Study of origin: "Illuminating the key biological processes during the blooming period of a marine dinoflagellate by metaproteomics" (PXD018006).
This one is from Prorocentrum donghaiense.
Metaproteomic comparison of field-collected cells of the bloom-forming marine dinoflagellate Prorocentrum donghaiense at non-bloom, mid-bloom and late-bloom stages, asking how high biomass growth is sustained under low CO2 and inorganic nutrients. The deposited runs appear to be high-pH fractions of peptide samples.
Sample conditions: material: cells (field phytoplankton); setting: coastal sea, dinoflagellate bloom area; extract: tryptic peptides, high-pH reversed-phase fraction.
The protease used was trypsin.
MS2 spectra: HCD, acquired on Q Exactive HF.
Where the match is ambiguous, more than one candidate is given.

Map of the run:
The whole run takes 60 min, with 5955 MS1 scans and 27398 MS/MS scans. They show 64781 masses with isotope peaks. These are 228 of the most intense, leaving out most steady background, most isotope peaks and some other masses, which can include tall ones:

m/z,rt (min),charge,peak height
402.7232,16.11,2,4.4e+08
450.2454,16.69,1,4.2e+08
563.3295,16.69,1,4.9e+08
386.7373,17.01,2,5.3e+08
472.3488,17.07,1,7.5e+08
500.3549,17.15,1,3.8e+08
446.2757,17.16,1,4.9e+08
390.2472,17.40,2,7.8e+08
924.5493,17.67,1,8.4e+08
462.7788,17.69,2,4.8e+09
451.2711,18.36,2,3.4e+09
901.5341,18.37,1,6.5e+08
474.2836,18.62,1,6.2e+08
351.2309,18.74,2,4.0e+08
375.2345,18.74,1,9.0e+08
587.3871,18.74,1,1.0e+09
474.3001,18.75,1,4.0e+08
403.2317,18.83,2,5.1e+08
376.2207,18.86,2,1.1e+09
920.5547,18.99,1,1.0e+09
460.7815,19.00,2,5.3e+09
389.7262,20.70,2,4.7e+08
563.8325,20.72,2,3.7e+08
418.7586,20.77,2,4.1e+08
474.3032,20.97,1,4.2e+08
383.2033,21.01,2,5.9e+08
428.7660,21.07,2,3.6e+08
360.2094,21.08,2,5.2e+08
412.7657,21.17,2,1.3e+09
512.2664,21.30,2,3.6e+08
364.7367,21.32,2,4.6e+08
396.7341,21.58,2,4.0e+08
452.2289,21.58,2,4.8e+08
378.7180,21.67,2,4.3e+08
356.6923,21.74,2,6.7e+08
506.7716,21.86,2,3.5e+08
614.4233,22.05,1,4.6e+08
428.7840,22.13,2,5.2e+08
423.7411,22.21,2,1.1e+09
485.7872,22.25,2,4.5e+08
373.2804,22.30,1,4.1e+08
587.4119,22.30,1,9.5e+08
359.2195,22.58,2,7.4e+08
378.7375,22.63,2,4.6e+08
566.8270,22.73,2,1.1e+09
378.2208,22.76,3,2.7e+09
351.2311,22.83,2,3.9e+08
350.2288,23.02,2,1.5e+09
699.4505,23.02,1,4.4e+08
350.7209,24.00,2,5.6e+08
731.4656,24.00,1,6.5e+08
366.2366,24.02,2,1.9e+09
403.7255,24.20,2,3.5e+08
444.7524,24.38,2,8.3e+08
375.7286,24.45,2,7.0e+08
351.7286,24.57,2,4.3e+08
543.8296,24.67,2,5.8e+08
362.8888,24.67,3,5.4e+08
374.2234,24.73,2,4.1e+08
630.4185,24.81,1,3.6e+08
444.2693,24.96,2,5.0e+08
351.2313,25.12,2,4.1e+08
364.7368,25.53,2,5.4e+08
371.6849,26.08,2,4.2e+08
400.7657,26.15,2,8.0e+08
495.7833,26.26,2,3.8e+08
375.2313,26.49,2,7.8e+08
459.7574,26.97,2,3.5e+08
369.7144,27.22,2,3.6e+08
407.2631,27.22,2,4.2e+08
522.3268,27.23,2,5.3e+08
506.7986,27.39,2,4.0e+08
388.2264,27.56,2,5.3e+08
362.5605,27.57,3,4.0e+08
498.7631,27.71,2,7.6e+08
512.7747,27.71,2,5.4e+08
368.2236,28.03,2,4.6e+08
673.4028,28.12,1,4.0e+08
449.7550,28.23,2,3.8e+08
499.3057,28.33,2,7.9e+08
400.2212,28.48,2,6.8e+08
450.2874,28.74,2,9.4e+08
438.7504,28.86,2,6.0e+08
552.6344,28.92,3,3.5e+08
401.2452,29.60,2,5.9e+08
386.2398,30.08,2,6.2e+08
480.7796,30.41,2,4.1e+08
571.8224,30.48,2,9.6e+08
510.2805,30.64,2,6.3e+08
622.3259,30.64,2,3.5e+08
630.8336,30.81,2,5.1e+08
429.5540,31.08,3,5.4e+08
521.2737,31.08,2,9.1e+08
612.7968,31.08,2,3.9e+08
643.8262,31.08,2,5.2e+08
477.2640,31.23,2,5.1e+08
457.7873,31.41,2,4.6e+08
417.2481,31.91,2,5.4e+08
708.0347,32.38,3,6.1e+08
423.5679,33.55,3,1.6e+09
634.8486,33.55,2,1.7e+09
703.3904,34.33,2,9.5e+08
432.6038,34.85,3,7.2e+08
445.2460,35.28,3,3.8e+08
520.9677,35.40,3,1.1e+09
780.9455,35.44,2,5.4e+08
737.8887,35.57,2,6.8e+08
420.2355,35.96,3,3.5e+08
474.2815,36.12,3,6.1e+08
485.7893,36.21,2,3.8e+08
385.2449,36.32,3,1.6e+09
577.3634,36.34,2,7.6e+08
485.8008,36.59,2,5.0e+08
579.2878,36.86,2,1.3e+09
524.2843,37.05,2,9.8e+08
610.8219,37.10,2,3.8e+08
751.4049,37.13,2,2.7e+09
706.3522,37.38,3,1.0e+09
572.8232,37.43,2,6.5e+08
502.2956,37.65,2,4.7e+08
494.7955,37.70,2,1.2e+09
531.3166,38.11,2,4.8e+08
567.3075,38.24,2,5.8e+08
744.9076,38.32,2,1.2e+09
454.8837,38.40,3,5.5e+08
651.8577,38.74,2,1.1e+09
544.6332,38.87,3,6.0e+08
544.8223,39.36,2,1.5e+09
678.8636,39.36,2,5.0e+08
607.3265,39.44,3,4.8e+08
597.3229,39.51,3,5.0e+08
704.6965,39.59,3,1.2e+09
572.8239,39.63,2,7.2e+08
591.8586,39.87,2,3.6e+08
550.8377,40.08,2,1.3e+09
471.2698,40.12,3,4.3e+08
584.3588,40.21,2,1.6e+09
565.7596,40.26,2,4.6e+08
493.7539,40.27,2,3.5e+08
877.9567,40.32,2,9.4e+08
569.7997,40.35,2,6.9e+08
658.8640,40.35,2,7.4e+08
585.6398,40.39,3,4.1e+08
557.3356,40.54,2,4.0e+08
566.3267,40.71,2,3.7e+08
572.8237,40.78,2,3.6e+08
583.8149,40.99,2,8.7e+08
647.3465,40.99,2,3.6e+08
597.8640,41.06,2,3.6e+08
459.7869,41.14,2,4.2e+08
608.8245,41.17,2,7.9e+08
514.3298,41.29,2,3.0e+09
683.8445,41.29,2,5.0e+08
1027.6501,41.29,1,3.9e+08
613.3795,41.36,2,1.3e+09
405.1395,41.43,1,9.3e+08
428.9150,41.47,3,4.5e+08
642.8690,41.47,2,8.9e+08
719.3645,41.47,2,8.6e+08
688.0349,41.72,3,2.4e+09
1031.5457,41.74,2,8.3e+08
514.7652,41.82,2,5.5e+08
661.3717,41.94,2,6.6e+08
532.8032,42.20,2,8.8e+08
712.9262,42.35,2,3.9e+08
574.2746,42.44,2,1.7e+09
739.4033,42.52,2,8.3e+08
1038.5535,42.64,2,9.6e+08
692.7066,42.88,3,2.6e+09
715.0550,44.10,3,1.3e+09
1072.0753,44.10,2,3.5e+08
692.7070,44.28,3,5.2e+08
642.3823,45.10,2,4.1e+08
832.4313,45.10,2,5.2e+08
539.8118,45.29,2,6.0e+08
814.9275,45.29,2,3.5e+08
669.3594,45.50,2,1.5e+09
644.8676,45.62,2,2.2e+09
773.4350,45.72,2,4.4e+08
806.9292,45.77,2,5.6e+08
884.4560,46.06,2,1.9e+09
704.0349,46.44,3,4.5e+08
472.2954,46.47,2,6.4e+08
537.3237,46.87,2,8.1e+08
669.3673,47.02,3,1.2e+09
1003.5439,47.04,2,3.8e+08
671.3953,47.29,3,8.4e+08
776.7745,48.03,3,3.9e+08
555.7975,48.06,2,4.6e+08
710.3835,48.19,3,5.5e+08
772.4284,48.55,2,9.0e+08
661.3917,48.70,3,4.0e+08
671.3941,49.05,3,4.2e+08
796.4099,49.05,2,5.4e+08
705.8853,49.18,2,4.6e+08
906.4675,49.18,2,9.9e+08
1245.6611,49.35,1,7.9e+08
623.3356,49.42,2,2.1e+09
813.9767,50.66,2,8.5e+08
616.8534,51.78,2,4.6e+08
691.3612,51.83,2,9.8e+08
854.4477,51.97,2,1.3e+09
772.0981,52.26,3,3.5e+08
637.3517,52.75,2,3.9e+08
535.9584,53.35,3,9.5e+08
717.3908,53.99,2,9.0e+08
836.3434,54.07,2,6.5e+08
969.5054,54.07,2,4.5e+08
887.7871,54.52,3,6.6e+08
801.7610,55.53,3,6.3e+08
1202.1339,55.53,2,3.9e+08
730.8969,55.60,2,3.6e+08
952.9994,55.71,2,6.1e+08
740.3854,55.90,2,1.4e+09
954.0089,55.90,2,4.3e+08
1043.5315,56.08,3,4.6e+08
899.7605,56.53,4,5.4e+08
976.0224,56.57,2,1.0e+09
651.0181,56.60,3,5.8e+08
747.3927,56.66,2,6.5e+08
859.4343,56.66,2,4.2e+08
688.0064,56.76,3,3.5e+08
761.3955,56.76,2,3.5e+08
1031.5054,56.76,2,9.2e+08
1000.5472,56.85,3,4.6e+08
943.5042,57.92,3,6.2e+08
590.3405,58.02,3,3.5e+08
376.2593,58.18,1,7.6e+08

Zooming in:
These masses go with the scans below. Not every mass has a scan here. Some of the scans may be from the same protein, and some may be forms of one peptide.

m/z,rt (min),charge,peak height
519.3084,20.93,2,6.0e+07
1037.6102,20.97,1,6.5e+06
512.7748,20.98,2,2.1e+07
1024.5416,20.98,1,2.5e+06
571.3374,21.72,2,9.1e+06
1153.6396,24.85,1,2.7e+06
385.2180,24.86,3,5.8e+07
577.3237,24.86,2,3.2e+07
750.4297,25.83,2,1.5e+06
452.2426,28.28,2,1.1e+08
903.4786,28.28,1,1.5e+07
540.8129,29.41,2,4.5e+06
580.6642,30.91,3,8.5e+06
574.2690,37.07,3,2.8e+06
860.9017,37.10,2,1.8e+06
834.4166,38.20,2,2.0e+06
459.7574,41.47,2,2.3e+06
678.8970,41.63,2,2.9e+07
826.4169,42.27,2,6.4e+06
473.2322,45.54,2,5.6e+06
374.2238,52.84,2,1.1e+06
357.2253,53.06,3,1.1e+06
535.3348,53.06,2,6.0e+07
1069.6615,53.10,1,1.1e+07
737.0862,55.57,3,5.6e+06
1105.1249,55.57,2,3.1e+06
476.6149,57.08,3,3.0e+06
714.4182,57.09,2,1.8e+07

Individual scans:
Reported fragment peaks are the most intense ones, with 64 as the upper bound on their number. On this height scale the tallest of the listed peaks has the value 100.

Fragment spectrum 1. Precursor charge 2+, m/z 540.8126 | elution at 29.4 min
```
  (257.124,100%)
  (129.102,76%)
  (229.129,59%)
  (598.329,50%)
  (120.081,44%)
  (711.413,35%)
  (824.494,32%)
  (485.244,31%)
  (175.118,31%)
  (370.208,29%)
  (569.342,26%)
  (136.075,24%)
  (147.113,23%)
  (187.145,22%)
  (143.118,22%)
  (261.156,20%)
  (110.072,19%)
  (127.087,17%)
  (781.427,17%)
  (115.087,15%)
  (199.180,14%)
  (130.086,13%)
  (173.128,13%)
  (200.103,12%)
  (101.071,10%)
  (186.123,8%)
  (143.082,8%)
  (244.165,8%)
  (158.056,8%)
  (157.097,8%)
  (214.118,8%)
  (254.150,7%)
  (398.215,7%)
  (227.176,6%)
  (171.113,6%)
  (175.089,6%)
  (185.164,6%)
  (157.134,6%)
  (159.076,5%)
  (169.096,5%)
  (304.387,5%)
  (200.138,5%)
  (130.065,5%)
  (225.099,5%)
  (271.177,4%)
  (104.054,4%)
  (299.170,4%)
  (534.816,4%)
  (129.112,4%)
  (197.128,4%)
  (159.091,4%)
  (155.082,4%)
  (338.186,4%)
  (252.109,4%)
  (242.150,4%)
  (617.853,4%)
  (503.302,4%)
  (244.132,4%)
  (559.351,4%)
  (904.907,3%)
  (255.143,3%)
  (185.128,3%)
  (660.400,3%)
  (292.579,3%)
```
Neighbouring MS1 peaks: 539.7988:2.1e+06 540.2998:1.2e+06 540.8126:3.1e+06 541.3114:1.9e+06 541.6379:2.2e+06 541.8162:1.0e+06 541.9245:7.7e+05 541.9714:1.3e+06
Sequence: (+43.01)-GGVLIISHNK (good, 85%) / something unlisted (speculative, 15%)
Annotation: Imm-H at 110.07, y1-H2O at 129.10, y1-NH3 at 130.09, y1 at 147.11, int. GV at 157.10, b2 at 158.06, int. LI-CO at 199.18, int. SH at 225.10, int. LI at 227.18, a3 at 229.13, y2-NH3 at 244.13, int. HN at 252.11, b3 at 257.12, y2 at 261.16, b4 at 370.21, y3 at 398.22, y4 at 485.24, y5 at 598.33, y6 at 711.41, y7 at 824.49

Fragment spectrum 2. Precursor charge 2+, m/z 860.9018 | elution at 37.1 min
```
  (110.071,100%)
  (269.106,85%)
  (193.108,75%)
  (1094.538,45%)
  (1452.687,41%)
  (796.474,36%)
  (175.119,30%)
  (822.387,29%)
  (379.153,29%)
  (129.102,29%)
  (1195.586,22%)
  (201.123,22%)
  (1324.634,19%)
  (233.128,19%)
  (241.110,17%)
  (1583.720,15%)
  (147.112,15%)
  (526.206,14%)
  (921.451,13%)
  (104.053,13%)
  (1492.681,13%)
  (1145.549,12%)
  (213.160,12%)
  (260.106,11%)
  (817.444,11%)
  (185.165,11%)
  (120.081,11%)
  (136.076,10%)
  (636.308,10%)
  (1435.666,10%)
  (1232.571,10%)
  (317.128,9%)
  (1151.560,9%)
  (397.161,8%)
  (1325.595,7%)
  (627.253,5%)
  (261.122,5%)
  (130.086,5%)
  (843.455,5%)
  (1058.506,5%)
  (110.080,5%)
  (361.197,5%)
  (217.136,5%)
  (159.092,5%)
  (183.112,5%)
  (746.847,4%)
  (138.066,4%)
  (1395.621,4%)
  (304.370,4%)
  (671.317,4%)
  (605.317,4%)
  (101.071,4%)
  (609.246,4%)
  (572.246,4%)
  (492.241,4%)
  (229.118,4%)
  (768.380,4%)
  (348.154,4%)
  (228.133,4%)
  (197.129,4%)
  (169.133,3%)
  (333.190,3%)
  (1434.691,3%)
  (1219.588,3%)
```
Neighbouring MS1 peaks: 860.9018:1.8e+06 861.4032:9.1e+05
Sequence: HMQETPTQYIMWR (firm, 99%)
Annotation: Imm-Q at 101.07, Imm-M at 104.05, Imm-H at 110.07, Imm-Y at 136.08, Imm-W at 159.09, y1 at 175.12, a2 at 241.11, int. MQ at 260.11, b2 at 269.11, y2 at 361.20, b3-H2O at 379.15, b3 at 397.16, y3 at 492.24, b4 at 526.21, y4 at 605.32, b5-H2O at 609.25, b5 at 627.25, y5 at 768.38, y8 at 1094.54, y9 at 1195.59, y10 at 1324.63, y11-H2O at 1434.69, y11-NH3 at 1435.67, y11 at 1452.69, y12 at 1583.72

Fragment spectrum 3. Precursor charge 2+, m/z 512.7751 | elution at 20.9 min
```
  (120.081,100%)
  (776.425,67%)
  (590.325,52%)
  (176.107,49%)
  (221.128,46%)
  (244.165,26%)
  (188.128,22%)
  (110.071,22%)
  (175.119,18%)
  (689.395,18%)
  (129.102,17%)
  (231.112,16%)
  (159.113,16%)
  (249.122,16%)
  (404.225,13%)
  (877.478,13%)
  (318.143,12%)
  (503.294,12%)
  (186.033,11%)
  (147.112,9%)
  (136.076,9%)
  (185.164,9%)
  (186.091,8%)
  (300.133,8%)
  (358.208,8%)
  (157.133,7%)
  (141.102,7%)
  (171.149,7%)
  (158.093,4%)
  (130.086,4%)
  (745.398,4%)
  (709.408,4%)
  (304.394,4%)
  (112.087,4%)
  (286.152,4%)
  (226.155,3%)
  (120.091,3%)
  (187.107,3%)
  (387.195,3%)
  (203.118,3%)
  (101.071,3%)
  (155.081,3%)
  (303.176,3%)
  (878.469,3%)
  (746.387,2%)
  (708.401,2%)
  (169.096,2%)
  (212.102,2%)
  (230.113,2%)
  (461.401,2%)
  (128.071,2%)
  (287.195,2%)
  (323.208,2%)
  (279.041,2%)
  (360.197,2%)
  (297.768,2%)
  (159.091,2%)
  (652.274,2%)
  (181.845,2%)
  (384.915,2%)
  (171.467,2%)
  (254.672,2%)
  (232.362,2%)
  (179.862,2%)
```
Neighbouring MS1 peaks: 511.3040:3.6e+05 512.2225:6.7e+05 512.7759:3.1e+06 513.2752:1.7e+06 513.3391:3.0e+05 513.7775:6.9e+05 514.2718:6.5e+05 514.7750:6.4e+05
Sequence: FTSVSVTQR (firm, 99%)
Annotation: Imm-Q at 101.07, Imm-R-NH3 at 112.09, Imm-F at 120.08, y1-NH3 at 158.09, int. SV-CO at 159.11, int. SV-H2O at 169.10, y1 at 175.12, int. SV at 187.11, int. TQ-H2O at 212.10, a2 at 221.13, int. TQ at 230.11, b2-H2O at 231.11, b2 at 249.12, y2-NH3 at 286.15, y2 at 303.18, b3-H2O at 318.14, y3-NH3 at 387.20, y3 at 404.23, y4 at 503.29, y5 at 590.33, y6 at 689.40, y7 at 776.43, y8 at 877.48

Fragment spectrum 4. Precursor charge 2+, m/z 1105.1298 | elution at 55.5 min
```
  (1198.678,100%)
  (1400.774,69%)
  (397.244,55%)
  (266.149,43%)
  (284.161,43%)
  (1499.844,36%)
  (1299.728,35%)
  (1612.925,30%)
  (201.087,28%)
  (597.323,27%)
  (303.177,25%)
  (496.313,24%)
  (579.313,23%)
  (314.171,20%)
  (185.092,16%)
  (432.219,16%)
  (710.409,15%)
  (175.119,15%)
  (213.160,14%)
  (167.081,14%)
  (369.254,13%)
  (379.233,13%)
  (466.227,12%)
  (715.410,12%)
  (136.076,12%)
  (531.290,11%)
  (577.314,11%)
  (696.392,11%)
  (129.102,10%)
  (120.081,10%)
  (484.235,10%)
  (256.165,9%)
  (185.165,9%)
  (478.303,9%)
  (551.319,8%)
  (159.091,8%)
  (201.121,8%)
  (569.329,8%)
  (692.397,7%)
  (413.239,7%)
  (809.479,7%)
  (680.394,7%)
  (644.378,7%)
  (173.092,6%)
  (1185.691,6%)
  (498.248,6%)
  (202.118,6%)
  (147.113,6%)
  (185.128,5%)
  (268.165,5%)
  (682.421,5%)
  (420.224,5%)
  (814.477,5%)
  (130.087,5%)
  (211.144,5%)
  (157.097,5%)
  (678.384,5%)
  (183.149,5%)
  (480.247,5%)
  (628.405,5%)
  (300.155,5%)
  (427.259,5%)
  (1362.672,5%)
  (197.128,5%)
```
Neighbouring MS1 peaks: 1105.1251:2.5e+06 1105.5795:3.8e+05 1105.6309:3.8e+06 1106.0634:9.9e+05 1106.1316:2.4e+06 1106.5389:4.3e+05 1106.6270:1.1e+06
Sequence: AELPSVLVTTPSSLVALVEQR (firm, 99%)
Annotation: int. PS-CO at 157.10, int. PS-H2O at 167.08, a2 at 173.09, y1 at 175.12, int. LP-CO at 183.15, int. PS at 185.09, int. AL at 185.13, int. VL-CO at 185.17, b2 at 201.09, int. VT at 201.12, int. LP at 211.14, int. VL at 213.16, int. PSV-H2O at 266.15, int. PSV at 284.16, int. TTP at 300.16, y2 at 303.18, b3 at 314.17, int. LPSV at 397.24, int. ALVE at 413.24, y3 at 432.22, b5-H2O at 480.25, int. PSVLV at 496.31, y4 at 531.29, y10++ at 551.32, a6 at 569.33, b6-H2O at 579.31, b6 at 597.32, y5 at 644.38, b7-H2O at 692.40, b7 at 710.41, y6 at 715.41, b8 at 809.48, y7 at 814.48, y11 at 1198.68, y12 at 1299.73, y13 at 1400.77, y14 at 1499.84, y15 at 1612.93

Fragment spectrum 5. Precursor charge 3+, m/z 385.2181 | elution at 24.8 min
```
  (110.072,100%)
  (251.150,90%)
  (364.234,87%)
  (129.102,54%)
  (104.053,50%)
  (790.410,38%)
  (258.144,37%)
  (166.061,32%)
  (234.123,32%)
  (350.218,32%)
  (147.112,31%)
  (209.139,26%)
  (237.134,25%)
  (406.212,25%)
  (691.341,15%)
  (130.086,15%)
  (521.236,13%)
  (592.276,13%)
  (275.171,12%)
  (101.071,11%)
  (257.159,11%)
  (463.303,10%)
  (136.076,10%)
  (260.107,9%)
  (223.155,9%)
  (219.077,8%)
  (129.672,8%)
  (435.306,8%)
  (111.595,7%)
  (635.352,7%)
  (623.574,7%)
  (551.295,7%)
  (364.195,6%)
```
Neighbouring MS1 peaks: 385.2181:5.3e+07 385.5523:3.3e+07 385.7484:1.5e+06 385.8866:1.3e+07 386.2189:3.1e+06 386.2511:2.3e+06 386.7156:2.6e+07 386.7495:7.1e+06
Sequence: ILHVVADMQK (good, 90%) / IHLVVADMQK (speculative, 10%)
Annotation under the best match: Imm-Q at 101.07, Imm-M at 104.05, Imm-H at 110.07, y1-H2O at 129.10, y1-NH3 at 130.09, y1 at 147.11, int. HV-CO at 209.14, int. LH-CO at 223.16, int. HV at 237.13, int. LH at 251.15, y2-H2O at 257.16, y2-NH3 at 258.14, int. MQ at 260.11, y2 at 275.17, int. LHV at 350.22, b3 at 364.23, y3 at 406.21, a4 at 435.31, b4 at 463.30, y4 at 521.24, y5 at 592.28, y6 at 691.34, y7 at 790.41

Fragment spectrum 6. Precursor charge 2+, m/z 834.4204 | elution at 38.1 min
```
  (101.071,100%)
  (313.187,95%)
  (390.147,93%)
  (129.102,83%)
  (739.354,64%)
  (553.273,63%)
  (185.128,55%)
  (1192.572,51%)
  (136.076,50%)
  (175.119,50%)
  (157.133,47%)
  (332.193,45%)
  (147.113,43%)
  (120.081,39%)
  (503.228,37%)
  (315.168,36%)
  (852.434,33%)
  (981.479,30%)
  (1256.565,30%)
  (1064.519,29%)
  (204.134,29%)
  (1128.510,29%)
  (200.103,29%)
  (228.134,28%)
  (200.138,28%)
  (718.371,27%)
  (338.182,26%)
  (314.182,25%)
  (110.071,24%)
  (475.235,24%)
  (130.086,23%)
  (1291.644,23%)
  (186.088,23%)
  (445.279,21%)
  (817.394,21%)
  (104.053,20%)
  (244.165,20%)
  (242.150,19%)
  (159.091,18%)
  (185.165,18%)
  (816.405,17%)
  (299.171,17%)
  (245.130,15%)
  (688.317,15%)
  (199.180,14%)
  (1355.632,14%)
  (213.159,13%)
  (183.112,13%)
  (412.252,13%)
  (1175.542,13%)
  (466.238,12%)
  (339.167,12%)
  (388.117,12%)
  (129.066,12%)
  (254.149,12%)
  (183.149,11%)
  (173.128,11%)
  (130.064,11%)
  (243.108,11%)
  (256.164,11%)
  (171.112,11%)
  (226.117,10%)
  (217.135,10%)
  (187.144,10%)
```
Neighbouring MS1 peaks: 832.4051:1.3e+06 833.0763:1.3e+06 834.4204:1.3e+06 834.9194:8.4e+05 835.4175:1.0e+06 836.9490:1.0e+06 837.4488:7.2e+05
Sequence: LAQVQM(+15.99)ELWSQYR (good, 90%)
Annotation: Imm-Q at 101.07, Imm-M at 104.05, Imm-Y at 136.08, a2 at 157.13, Imm-W at 159.09, y1 at 175.12, b2 at 185.13, int. AQV at 299.17, b3 at 313.19, y2 at 338.18, b4 at 412.25, y3 at 466.24, int. QVQM(+15.99) at 503.23, y4 at 553.27, y5 at 739.35, y6 at 852.43, y7 at 981.48, y8-CH4SO at 1064.52, y8 at 1128.51, y9-CH4SO at 1192.57, y9 at 1256.57, y10-CH4SO at 1291.64, y10 at 1355.63

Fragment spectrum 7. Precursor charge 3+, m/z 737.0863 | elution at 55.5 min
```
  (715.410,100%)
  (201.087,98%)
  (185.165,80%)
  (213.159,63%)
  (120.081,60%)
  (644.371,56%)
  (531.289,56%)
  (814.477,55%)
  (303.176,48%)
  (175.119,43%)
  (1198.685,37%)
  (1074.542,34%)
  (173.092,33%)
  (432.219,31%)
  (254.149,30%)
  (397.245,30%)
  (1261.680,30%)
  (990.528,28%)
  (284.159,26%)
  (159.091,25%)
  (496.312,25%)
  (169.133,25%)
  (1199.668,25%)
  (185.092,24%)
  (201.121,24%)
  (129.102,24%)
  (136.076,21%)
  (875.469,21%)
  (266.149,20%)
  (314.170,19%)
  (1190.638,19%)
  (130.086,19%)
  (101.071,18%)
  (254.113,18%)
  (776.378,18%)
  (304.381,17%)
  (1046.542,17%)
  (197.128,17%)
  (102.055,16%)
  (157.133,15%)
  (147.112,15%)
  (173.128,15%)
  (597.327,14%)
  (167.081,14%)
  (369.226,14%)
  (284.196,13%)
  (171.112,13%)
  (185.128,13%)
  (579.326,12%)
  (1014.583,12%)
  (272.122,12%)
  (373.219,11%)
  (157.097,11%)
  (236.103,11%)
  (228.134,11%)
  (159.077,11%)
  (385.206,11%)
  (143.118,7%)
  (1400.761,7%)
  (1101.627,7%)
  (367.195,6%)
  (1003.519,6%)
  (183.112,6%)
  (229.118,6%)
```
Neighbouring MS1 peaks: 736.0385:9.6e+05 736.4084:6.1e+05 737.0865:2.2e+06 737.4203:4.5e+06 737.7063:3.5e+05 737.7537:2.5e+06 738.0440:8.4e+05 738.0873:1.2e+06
The same neutral mass as scan 4, in a different charge state and at about the same time. The peaks in common include that scan's y2, y3, y4, y5, y6, y7, y11 and y13.
Sequence: AELPSVLVTTPSSLVALVEQR (firm, 99%)
Annotation: Imm-Q at 101.07, Imm-E at 102.06, a2 at 173.09, y1 at 175.12, b2 at 201.09, int. PSS-H2O at 254.11, y4++ at 266.15, int. PSS at 272.12, int. PSV at 284.16, int. LVA at 284.20, y2 at 303.18, b3 at 314.17, int. PSSL at 385.21, int. LPSV at 397.25, y3 at 432.22, int. PSVLV at 496.31, y4 at 531.29, b6 at 597.33, y5 at 644.37, y6 at 715.41, y7 at 814.48, y9 at 1014.58, y10 at 1101.63, y11 at 1198.69, y13 at 1400.76

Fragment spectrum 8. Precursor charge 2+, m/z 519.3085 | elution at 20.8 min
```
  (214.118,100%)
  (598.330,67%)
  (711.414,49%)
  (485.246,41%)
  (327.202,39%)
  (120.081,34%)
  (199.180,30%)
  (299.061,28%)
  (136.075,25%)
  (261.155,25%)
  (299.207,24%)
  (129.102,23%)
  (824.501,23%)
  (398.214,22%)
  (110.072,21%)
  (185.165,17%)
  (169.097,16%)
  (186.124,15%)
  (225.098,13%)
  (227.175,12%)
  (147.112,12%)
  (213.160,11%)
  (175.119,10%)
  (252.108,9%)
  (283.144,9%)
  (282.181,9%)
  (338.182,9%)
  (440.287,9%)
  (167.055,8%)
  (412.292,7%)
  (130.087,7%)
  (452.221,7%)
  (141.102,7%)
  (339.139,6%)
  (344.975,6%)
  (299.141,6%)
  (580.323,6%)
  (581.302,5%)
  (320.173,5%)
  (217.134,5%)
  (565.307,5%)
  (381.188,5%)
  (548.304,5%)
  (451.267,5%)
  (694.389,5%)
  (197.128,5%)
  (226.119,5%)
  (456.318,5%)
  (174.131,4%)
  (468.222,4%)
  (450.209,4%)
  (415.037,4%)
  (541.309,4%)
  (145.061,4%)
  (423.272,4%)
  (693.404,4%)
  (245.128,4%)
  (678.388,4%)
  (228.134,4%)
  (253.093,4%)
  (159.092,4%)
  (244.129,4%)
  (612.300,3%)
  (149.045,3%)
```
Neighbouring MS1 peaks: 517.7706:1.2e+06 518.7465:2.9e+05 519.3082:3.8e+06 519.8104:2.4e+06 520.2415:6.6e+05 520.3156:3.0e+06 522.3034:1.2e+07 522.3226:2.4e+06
Relative to scan 1, the neutral mass is about 43.01 Da lighter. Shared peaks include scan 1's y1, y2, y3, y4, y5, y6 and y7. Shifted by that mass: that scan's b3 to 214.12, b4 to 327.20.
Sequence: GGVLIISHNK (firm, 99%)
Annotation: Imm-H at 110.07, y1-H2O at 129.10, y1-NH3 at 130.09, y1 at 147.11, int. VL-CO at 185.17, a3 at 186.12, int. LI-CO at 199.18, int. VL at 213.16, b3 at 214.12, int. SH at 225.10, int. LI at 227.18, y2-NH3 at 244.13, int. HN at 252.11, y2 at 261.16, a4 at 299.21, int. ISH-H2O at 320.17, b4 at 327.20, int. ISH at 338.18, int. SHN at 339.14, y3-NH3 at 381.19, y3 at 398.21, a5 at 412.29, b5 at 440.29, int. IISH at 451.27, int. ISHN at 452.22, y4-NH3 at 468.22, y4 at 485.25, y5-H2O at 580.32, y5-NH3 at 581.30, y5 at 598.33, y6-H2O at 693.40, y6-NH3 at 694.39, y6 at 711.41, y7 at 824.50

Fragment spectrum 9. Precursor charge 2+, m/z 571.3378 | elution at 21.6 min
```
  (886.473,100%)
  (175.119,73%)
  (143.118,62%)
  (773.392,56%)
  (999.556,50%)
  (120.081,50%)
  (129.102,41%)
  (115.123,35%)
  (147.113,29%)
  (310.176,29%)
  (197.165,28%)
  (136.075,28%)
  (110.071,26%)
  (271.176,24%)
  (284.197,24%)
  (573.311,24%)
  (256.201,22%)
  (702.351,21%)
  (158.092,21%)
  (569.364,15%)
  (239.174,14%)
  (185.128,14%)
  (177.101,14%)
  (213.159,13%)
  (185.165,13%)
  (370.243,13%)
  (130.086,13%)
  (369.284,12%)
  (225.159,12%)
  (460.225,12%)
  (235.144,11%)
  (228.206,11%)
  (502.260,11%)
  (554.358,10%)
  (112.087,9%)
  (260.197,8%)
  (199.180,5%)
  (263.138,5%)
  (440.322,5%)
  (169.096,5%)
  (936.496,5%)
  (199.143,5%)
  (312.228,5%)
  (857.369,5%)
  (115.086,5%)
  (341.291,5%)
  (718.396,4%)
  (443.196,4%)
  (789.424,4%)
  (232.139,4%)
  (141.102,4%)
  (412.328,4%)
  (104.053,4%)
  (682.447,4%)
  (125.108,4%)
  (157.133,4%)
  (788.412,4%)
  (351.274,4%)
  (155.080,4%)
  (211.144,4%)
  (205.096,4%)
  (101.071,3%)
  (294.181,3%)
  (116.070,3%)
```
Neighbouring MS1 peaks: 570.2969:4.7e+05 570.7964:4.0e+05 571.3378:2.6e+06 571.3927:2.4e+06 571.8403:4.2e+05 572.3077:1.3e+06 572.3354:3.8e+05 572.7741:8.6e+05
Sequence: K(+14.02)LLAEINNGR (good, 90%)
Annotation: Imm-R-NH3 at 112.09, a1 at 115.12, int. LA-CO at 157.13, y1-NH3 at 158.09, y1 at 175.12, int. LA at 185.13, a2 at 228.21, y2 at 232.14, b2-NH3 at 239.17, b2 at 256.20, a3 at 341.29, b3-H2O at 351.27, b3 at 369.28, a4 at 412.33, b4 at 440.32, y4-NH3 at 443.20, y4 at 460.23, b5 at 569.36, y5 at 573.31, b6 at 682.45, y6 at 702.35, y7 at 773.39, y8 at 886.47, y9 at 999.56

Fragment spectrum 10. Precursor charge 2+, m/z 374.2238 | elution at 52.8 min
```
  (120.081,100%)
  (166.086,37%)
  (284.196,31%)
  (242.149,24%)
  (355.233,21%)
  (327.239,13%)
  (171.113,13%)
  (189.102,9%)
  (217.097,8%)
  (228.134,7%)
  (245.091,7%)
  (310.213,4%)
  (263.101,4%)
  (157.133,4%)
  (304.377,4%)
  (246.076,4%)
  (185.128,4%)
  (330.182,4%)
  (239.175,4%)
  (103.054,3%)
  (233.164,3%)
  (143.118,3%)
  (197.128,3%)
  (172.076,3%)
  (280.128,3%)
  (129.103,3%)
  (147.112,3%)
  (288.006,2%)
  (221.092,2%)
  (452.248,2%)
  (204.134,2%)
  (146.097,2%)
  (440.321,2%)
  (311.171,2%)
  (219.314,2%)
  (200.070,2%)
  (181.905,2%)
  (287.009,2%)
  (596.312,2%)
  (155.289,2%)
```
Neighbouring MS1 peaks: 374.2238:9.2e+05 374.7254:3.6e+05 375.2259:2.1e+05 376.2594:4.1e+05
Sequence: none found

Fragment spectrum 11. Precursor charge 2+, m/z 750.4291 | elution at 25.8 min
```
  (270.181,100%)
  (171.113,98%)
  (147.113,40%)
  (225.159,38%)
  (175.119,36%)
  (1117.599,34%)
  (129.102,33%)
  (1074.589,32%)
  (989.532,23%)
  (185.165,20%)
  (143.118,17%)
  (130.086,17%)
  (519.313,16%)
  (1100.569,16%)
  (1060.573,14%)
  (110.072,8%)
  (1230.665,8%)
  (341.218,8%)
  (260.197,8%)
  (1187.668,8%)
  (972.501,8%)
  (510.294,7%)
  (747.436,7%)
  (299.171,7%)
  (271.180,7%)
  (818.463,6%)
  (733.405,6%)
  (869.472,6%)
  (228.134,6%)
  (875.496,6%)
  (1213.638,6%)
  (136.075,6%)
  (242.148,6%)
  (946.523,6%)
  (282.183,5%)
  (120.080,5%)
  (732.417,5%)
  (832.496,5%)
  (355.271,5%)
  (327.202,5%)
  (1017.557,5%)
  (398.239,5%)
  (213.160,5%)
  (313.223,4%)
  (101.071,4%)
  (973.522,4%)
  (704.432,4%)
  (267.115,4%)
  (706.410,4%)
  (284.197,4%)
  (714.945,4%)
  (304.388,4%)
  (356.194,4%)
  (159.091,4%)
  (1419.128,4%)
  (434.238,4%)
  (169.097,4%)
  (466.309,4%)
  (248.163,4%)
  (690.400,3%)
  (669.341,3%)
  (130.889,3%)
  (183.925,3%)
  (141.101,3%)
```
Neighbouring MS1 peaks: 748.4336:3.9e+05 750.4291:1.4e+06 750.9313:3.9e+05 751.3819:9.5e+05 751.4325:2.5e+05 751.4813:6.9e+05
Sequence: VAVIGANGAGK(+43.01)STAIK (good, 90%)
Annotation: y1-H2O at 129.10, y1-NH3 at 130.09, a2 at 143.12, y1 at 147.11, b2 at 171.11, int. VI-CO at 185.17, int. VI at 213.16, int. IGA at 242.15, y2 at 260.20, b3 at 270.18, int. AVI at 284.20, y3-H2O at 313.22, int. AVIG at 341.22, int. IGAN at 356.19, y5 at 519.31, y7 at 747.44, y8 at 818.46, y9 at 875.50, y10-NH3 at 972.50, y10 at 989.53, y11 at 1060.57, y12-NH3 at 1100.57, y12 at 1117.60, y13-NH3 at 1213.64, y13 at 1230.67

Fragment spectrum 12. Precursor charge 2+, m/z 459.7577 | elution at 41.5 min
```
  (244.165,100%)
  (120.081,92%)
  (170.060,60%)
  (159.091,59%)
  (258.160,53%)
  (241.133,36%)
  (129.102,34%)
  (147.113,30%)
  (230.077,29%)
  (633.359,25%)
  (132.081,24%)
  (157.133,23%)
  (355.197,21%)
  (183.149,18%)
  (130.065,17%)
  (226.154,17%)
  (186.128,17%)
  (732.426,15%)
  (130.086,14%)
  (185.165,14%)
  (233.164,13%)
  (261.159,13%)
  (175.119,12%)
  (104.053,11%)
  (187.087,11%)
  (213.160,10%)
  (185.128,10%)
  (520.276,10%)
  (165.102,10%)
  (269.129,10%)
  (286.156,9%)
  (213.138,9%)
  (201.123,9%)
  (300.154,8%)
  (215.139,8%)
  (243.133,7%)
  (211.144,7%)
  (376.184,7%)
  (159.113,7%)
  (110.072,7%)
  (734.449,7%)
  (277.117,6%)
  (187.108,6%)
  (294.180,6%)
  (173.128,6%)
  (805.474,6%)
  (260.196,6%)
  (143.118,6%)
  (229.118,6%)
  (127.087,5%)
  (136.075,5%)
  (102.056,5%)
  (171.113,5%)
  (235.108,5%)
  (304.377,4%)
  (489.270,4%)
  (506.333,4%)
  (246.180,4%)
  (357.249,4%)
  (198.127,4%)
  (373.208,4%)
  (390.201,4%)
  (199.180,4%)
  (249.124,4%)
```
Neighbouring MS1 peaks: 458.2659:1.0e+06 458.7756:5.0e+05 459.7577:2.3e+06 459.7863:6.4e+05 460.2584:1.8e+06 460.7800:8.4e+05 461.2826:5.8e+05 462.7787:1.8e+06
Sequence: WVLFEPK (firm, 99%)
Annotation: Imm-E at 102.06, Imm-F at 120.08, y1-H2O at 129.10, y1-NH3 at 130.09, y1 at 147.11, Imm-W at 159.09, int. VL-CO at 185.17, int. VL at 213.16, y2-H2O at 226.15, int. LF-CO at 233.16, y2 at 244.17, int. FE-CO at 249.12, a2 at 258.16, int. LF at 261.16, int. FE at 277.12, b2 at 286.16, y3-H2O at 355.20, y3 at 373.21, int. LFE at 390.20, int. VLFE at 489.27, y4 at 520.28, y5 at 633.36, y6 at 732.43

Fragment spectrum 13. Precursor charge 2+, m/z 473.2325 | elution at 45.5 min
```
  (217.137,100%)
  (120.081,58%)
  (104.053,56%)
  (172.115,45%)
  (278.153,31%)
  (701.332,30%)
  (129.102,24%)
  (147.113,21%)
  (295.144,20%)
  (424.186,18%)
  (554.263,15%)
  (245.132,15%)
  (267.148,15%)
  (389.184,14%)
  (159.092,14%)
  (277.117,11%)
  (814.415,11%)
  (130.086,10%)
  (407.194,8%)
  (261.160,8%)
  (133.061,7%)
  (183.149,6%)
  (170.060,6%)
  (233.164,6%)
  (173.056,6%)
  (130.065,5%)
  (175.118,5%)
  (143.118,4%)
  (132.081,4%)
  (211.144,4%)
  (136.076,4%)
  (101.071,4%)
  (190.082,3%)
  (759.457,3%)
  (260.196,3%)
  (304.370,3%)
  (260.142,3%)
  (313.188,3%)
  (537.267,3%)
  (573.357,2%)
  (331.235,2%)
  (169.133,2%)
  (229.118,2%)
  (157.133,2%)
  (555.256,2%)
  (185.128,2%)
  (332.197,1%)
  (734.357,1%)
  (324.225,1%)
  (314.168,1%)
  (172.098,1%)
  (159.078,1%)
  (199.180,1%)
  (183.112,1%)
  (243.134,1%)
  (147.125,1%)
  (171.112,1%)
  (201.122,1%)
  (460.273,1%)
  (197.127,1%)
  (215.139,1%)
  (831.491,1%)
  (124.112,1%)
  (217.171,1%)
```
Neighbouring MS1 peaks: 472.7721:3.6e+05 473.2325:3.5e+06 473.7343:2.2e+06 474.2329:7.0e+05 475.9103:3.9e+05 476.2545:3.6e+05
Sequence: MLFFEMK (firm, 99%)
Annotation: Imm-M at 104.05, Imm-F at 120.08, y1-H2O at 129.10, y1-NH3 at 130.09, y1 at 147.11, a2 at 217.14, int. LF-CO at 233.16, b2 at 245.13, y2-H2O at 260.14, int. LF at 261.16, int. FF-CO at 267.15, int. FE at 277.12, y2 at 278.15, int. FF at 295.14, y3-H2O at 389.18, y3 at 407.19, int. FFE at 424.19, int. LFFE at 537.27, y4 at 554.26, y5 at 701.33, y6 at 814.42

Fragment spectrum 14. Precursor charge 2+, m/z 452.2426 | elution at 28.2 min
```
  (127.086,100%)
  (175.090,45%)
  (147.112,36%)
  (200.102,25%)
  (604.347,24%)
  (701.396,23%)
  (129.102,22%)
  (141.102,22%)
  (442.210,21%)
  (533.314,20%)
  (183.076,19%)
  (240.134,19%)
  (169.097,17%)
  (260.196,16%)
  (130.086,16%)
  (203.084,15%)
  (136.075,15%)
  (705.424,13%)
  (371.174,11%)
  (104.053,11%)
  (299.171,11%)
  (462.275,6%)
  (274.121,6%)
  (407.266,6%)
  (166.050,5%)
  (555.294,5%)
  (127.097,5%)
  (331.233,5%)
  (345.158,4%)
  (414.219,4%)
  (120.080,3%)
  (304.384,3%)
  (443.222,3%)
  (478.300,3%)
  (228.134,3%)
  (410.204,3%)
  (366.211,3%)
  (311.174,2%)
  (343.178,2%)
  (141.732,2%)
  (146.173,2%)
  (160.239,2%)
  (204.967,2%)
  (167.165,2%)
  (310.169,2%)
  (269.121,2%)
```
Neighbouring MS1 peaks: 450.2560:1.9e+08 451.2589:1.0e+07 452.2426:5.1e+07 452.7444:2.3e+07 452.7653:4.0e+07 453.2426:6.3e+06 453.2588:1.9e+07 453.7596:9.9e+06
Sequence: AMPAAMALK (firm, 99%)
Annotation: Imm-M at 104.05, y1-H2O at 129.10, y1-NH3 at 130.09, int. PA-CO at 141.10, y1 at 147.11, int. PA at 169.10, a2 at 175.09, b2 at 203.08, int. PAA at 240.13, y2 at 260.20, int. AAM at 274.12, y3 at 331.23, a4 at 343.18, int. AAMA at 345.16, b4 at 371.17, a5 at 414.22, b5 at 442.21, y4 at 462.28, y5 at 533.31, int. PAAMAL at 555.29, y6 at 604.35, y7 at 701.40

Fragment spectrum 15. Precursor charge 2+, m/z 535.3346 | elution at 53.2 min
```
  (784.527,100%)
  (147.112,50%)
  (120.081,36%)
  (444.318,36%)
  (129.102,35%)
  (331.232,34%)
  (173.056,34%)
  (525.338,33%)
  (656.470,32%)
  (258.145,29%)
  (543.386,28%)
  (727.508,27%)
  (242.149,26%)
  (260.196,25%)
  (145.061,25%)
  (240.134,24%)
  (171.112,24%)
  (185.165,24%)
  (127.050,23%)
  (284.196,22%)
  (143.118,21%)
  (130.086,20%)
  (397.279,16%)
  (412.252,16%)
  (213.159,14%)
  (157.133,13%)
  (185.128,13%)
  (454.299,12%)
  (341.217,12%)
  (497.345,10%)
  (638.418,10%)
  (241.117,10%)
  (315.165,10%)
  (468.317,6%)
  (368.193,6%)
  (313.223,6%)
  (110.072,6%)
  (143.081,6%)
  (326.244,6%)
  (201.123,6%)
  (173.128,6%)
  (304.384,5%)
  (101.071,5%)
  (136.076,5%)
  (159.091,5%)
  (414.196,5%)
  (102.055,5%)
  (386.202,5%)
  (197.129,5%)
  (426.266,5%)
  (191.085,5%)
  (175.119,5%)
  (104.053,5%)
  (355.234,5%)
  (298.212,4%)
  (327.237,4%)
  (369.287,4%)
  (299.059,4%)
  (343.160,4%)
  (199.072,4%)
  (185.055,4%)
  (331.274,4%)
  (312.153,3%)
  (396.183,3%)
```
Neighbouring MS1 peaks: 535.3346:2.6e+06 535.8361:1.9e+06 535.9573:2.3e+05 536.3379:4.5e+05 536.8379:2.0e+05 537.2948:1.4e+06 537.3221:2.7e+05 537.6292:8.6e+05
Sequence: N(+0.98)GLGALVLAIK (firm, 99%)
Annotation: y1-H2O at 129.10, y1-NH3 at 130.09, int. GL-CO at 143.12, a2 at 145.06, y1 at 147.11, int. AL-CO at 157.13, int. GL at 171.11, b2 at 173.06, int. AL at 185.13, int. LV-CO at 185.17, int. LV at 213.16, int. LGA at 242.15, a3 at 258.15, y2 at 260.20, int. ALV at 284.20, int. LAI at 298.21, y3-H2O at 313.22, a4 at 315.17, int. LVL at 326.24, y3 at 331.23, int. GALV at 341.22, b4 at 343.16, int. LGAL at 355.23, a5 at 386.20, b5-H2O at 396.18, int. ALVL at 397.28, b5 at 414.20, y4 at 444.32, y5 at 543.39, y6 at 656.47, y7 at 727.51, y8 at 784.53

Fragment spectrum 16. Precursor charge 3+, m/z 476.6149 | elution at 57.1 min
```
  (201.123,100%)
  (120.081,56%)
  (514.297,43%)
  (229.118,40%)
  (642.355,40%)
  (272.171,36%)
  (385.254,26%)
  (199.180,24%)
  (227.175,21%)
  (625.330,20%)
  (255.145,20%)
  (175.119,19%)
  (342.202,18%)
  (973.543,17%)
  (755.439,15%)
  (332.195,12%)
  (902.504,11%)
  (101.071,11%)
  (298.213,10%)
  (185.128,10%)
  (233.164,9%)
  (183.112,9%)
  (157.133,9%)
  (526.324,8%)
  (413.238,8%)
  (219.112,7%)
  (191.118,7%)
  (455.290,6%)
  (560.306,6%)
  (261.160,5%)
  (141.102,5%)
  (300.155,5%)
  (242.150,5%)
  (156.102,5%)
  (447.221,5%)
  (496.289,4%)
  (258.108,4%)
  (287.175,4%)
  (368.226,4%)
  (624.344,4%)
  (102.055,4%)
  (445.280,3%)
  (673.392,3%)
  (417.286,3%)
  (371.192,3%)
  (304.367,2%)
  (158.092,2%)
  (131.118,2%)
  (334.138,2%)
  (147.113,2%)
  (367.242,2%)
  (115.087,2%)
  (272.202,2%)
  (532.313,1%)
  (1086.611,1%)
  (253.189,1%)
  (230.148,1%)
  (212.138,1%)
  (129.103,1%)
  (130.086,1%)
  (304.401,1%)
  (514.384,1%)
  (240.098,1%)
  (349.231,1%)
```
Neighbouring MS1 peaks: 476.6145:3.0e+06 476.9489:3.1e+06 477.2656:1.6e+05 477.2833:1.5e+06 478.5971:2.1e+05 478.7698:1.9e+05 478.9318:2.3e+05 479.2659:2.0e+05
Sequence: DLILAFLQELPR (firm, 99%)
Annotation: Imm-Q at 101.07, Imm-E at 102.06, Imm-F at 120.08, int. LA-CO at 157.13, y1-NH3 at 158.09, y1 at 175.12, int. LA at 185.13, int. AF-CO at 191.12, int. LI-CO at 199.18, a2 at 201.12, int. AF at 219.11, int. LI at 227.18, b2 at 229.12, int. FL-CO at 233.16, int. QE-H2O at 240.10, int. LQ at 242.15, y2-NH3 at 255.15, int. QE at 258.11, int. FL at 261.16, y2 at 272.17, int. ILA at 298.21, int. LAF at 332.20, b3 at 342.20, y3-H2O at 367.24, y3-NH3 at 368.23, int. LQE at 371.19, y3 at 385.25, int. ILAF at 445.28, b4 at 455.29, y4-H2O at 496.29, y4 at 514.30, b5 at 526.32, y5-H2O at 624.34, y5-NH3 at 625.33, y5 at 642.36, b6 at 673.39, y6 at 755.44, y7 at 902.50, y8 at 973.54

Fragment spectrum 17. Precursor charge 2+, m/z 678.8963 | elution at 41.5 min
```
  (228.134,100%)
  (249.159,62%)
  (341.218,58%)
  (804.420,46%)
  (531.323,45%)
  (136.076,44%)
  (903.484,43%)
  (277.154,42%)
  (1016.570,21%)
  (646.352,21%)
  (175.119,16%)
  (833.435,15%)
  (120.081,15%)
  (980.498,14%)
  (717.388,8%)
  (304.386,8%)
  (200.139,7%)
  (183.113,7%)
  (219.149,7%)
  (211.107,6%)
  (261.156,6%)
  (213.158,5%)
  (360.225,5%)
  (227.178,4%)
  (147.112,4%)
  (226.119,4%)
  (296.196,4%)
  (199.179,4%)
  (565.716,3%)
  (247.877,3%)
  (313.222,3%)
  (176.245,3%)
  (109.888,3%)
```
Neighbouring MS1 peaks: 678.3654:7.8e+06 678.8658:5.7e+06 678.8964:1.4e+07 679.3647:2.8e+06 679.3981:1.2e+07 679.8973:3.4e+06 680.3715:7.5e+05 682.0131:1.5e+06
Sequence: LNLLVSAN(+0.98)GSVLR (firm, 99%)
Annotation: y1 at 175.12, a2 at 200.14, b2-NH3 at 211.11, int. LV at 213.16, b2 at 228.13, a3 at 313.22, b3 at 341.22, y5 at 531.32, y6 at 646.35, y7 at 717.39, y8 at 804.42, y9 at 903.48, y10 at 1016.57

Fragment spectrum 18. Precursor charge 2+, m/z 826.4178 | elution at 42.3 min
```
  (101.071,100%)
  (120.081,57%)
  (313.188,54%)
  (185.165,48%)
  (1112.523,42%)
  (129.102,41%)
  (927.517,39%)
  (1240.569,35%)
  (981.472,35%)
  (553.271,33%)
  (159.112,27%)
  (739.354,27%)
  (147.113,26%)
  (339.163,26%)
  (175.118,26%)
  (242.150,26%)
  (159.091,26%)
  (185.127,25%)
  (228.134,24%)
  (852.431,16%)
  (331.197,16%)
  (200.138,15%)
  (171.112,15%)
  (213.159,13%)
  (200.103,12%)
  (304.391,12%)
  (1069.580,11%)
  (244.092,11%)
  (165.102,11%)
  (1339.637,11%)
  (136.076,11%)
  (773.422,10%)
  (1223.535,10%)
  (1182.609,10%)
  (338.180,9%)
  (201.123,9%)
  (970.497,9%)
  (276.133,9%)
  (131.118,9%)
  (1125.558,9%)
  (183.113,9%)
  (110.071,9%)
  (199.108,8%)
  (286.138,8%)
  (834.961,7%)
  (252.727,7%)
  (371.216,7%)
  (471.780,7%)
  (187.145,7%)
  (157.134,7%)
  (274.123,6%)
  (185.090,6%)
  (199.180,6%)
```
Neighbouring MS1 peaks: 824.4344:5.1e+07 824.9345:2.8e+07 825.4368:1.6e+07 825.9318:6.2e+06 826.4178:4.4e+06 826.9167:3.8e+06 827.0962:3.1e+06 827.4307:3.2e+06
Against scan 6, this peptide measures about 16.01 Da lighter. Shared peaks include scan 6's b2, b3, y1, y2, y4, y5, y6 and y7. Moved by the same mass: scan 6's y8 to 1112.52, y9 to 1240.57, y10 to 1339.64.
Sequence: LAQVQMELWSQYR (firm, 99%)
Annotation: Imm-Q at 101.07, Imm-Y at 136.08, a2 at 157.13, Imm-W at 159.09, y1 at 175.12, b2 at 185.13, b3 at 313.19, y2 at 338.18, y4 at 553.27, y5 at 739.35, y6 at 852.43, y7 at 981.47, y8 at 1112.52, y9-NH3 at 1223.54, y9 at 1240.57, y10 at 1339.64

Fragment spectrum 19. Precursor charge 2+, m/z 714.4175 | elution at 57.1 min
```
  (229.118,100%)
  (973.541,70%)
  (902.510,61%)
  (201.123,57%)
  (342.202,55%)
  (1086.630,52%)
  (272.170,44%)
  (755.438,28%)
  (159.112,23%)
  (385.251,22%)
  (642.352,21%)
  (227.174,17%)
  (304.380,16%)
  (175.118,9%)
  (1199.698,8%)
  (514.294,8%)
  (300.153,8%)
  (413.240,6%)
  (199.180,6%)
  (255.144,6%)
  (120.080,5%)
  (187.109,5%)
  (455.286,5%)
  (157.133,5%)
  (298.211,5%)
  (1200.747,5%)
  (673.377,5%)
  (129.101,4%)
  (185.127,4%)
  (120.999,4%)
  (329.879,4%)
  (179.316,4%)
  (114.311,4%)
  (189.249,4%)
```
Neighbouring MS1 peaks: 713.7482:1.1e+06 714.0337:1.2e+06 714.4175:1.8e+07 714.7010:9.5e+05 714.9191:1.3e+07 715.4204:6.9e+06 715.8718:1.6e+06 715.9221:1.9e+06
Same neutral mass as scan 16, in a different charge state and at about the same time. Shared peaks include scan 16's y1, y2, y3, y4, y5, y6, y7 and y8.
Sequence: DLILAFLQELPR (firm, 99%)
Annotation: Imm-F at 120.08, int. LA-CO at 157.13, y1 at 175.12, int. LA at 185.13, int. LI-CO at 199.18, a2 at 201.12, int. LI at 227.17, b2 at 229.12, y2-NH3 at 255.14, y2 at 272.17, int. ILA at 298.21, b3 at 342.20, y3 at 385.25, b4 at 455.29, y4 at 514.29, y5 at 642.35, b6 at 673.38, y6 at 755.44, y7 at 902.51, y8 at 973.54, y9 at 1086.63, y10 at 1199.70

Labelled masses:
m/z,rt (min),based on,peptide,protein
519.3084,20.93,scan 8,GGVLIISHNK,ABC transporter domain-containing protein (A0ABN9RVK7)
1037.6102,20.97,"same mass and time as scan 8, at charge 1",GGVLIISHNK,ABC transporter domain-containing protein (A0ABN9RVK7)
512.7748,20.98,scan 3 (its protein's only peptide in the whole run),FTSVSVTQR,DUF493 family protein (A0ABN9UGN9) (rests on one peptide)
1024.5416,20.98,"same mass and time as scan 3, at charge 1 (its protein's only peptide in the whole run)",FTSVSVTQR,DUF493 family protein (A0ABN9UGN9) (rests on one peptide)
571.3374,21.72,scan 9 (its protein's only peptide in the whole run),K(+14.02)LLAEINNGR,"Chlorophyll a-b binding protein, chloroplastic (A0ABN9X781) (rests on one peptide)"
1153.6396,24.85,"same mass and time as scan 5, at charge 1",ILHVVADMQK,Uncharacterized protein (A0ABN9QMV6)
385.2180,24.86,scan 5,ILHVVADMQK,Uncharacterized protein (A0ABN9QMV6)
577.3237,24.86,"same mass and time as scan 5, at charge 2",ILHVVADMQK,Uncharacterized protein (A0ABN9QMV6)
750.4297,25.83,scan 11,VAVIGANGAGK(+43.01)STAIK,ABC transporter domain-containing protein (A0ABN9RVK7)
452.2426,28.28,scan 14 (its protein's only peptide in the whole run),AMPAAMALK,Phosphoglycerate kinase (A0ABN9U4D1) (rests on one peptide)
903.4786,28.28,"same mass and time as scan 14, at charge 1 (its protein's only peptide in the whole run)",AMPAAMALK,Phosphoglycerate kinase (A0ABN9U4D1) (rests on one peptide)
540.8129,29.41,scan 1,(+43.01)-GGVLIISHNK,ABC transporter domain-containing protein (A0ABN9RVK7)
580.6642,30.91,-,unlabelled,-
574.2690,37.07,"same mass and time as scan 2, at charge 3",HMQETPTQYIMWR,ABC transporter domain-containing protein (A0ABN9RVK7)
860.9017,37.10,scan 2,HMQETPTQYIMWR,ABC transporter domain-containing protein (A0ABN9RVK7)
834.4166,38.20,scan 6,LAQVQM(+15.99)ELWSQYR,Uncharacterized protein (A0ABN9QMV6)
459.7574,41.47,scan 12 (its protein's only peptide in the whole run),WVLFEPK,JmjC domain-containing protein (A0ABN9RXE3) (rests on one peptide)
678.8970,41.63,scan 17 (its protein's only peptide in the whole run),LNLLVSAN(+0.98)GSVLR,MHD domain-containing protein (A0ABN9RQT0) (rests on one peptide)
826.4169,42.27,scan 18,LAQVQMELWSQYR,Uncharacterized protein (A0ABN9QMV6)
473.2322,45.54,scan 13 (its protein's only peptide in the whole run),MLFFEMK,Cupin type-1 domain-containing protein (A0ABN9R589) (rests on one peptide)
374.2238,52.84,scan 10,unlabelled,-
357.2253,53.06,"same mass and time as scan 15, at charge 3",N(+0.98)GLGALVLAIK,ABC transporter domain-containing protein (A0ABN9RVK7)
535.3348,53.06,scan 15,N(+0.98)GLGALVLAIK,ABC transporter domain-containing protein (A0ABN9RVK7)
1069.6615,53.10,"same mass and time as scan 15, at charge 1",N(+0.98)GLGALVLAIK,ABC transporter domain-containing protein (A0ABN9RVK7)
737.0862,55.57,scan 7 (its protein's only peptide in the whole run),AELPSVLVTTPSSLVALVEQR,RNA helicase (A0ABN9X9R1) (rests on one peptide)
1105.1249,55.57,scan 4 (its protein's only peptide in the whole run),AELPSVLVTTPSSLVALVEQR,RNA helicase (A0ABN9X9R1) (rests on one peptide)
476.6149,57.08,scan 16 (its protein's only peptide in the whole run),DLILAFLQELPR,Uncharacterized protein (A0ABN9SQ71) (rests on one peptide)
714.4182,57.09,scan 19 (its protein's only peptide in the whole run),DLILAFLQELPR,Uncharacterized protein (A0ABN9SQ71) (rests on one peptide)

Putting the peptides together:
- Scans 1, 2, 8, 11 and 15: 4 peptides of ABC transporter domain-containing protein (PCOR1329_LOCUS23944, A0ABN9RVK7, Prorocentrum cordatum). These scans cover residues 668-683, 718-730, 915-925 and 929-938 of its 1042 residues.
- Scans 5, 6 and 18: 2 peptides of Uncharacterized protein (PCOR1329_LOCUS12796, A0ABN9QMV6, Prorocentrum cordatum). These scans cover residues 83-95 and 147-156 of its 537 residues.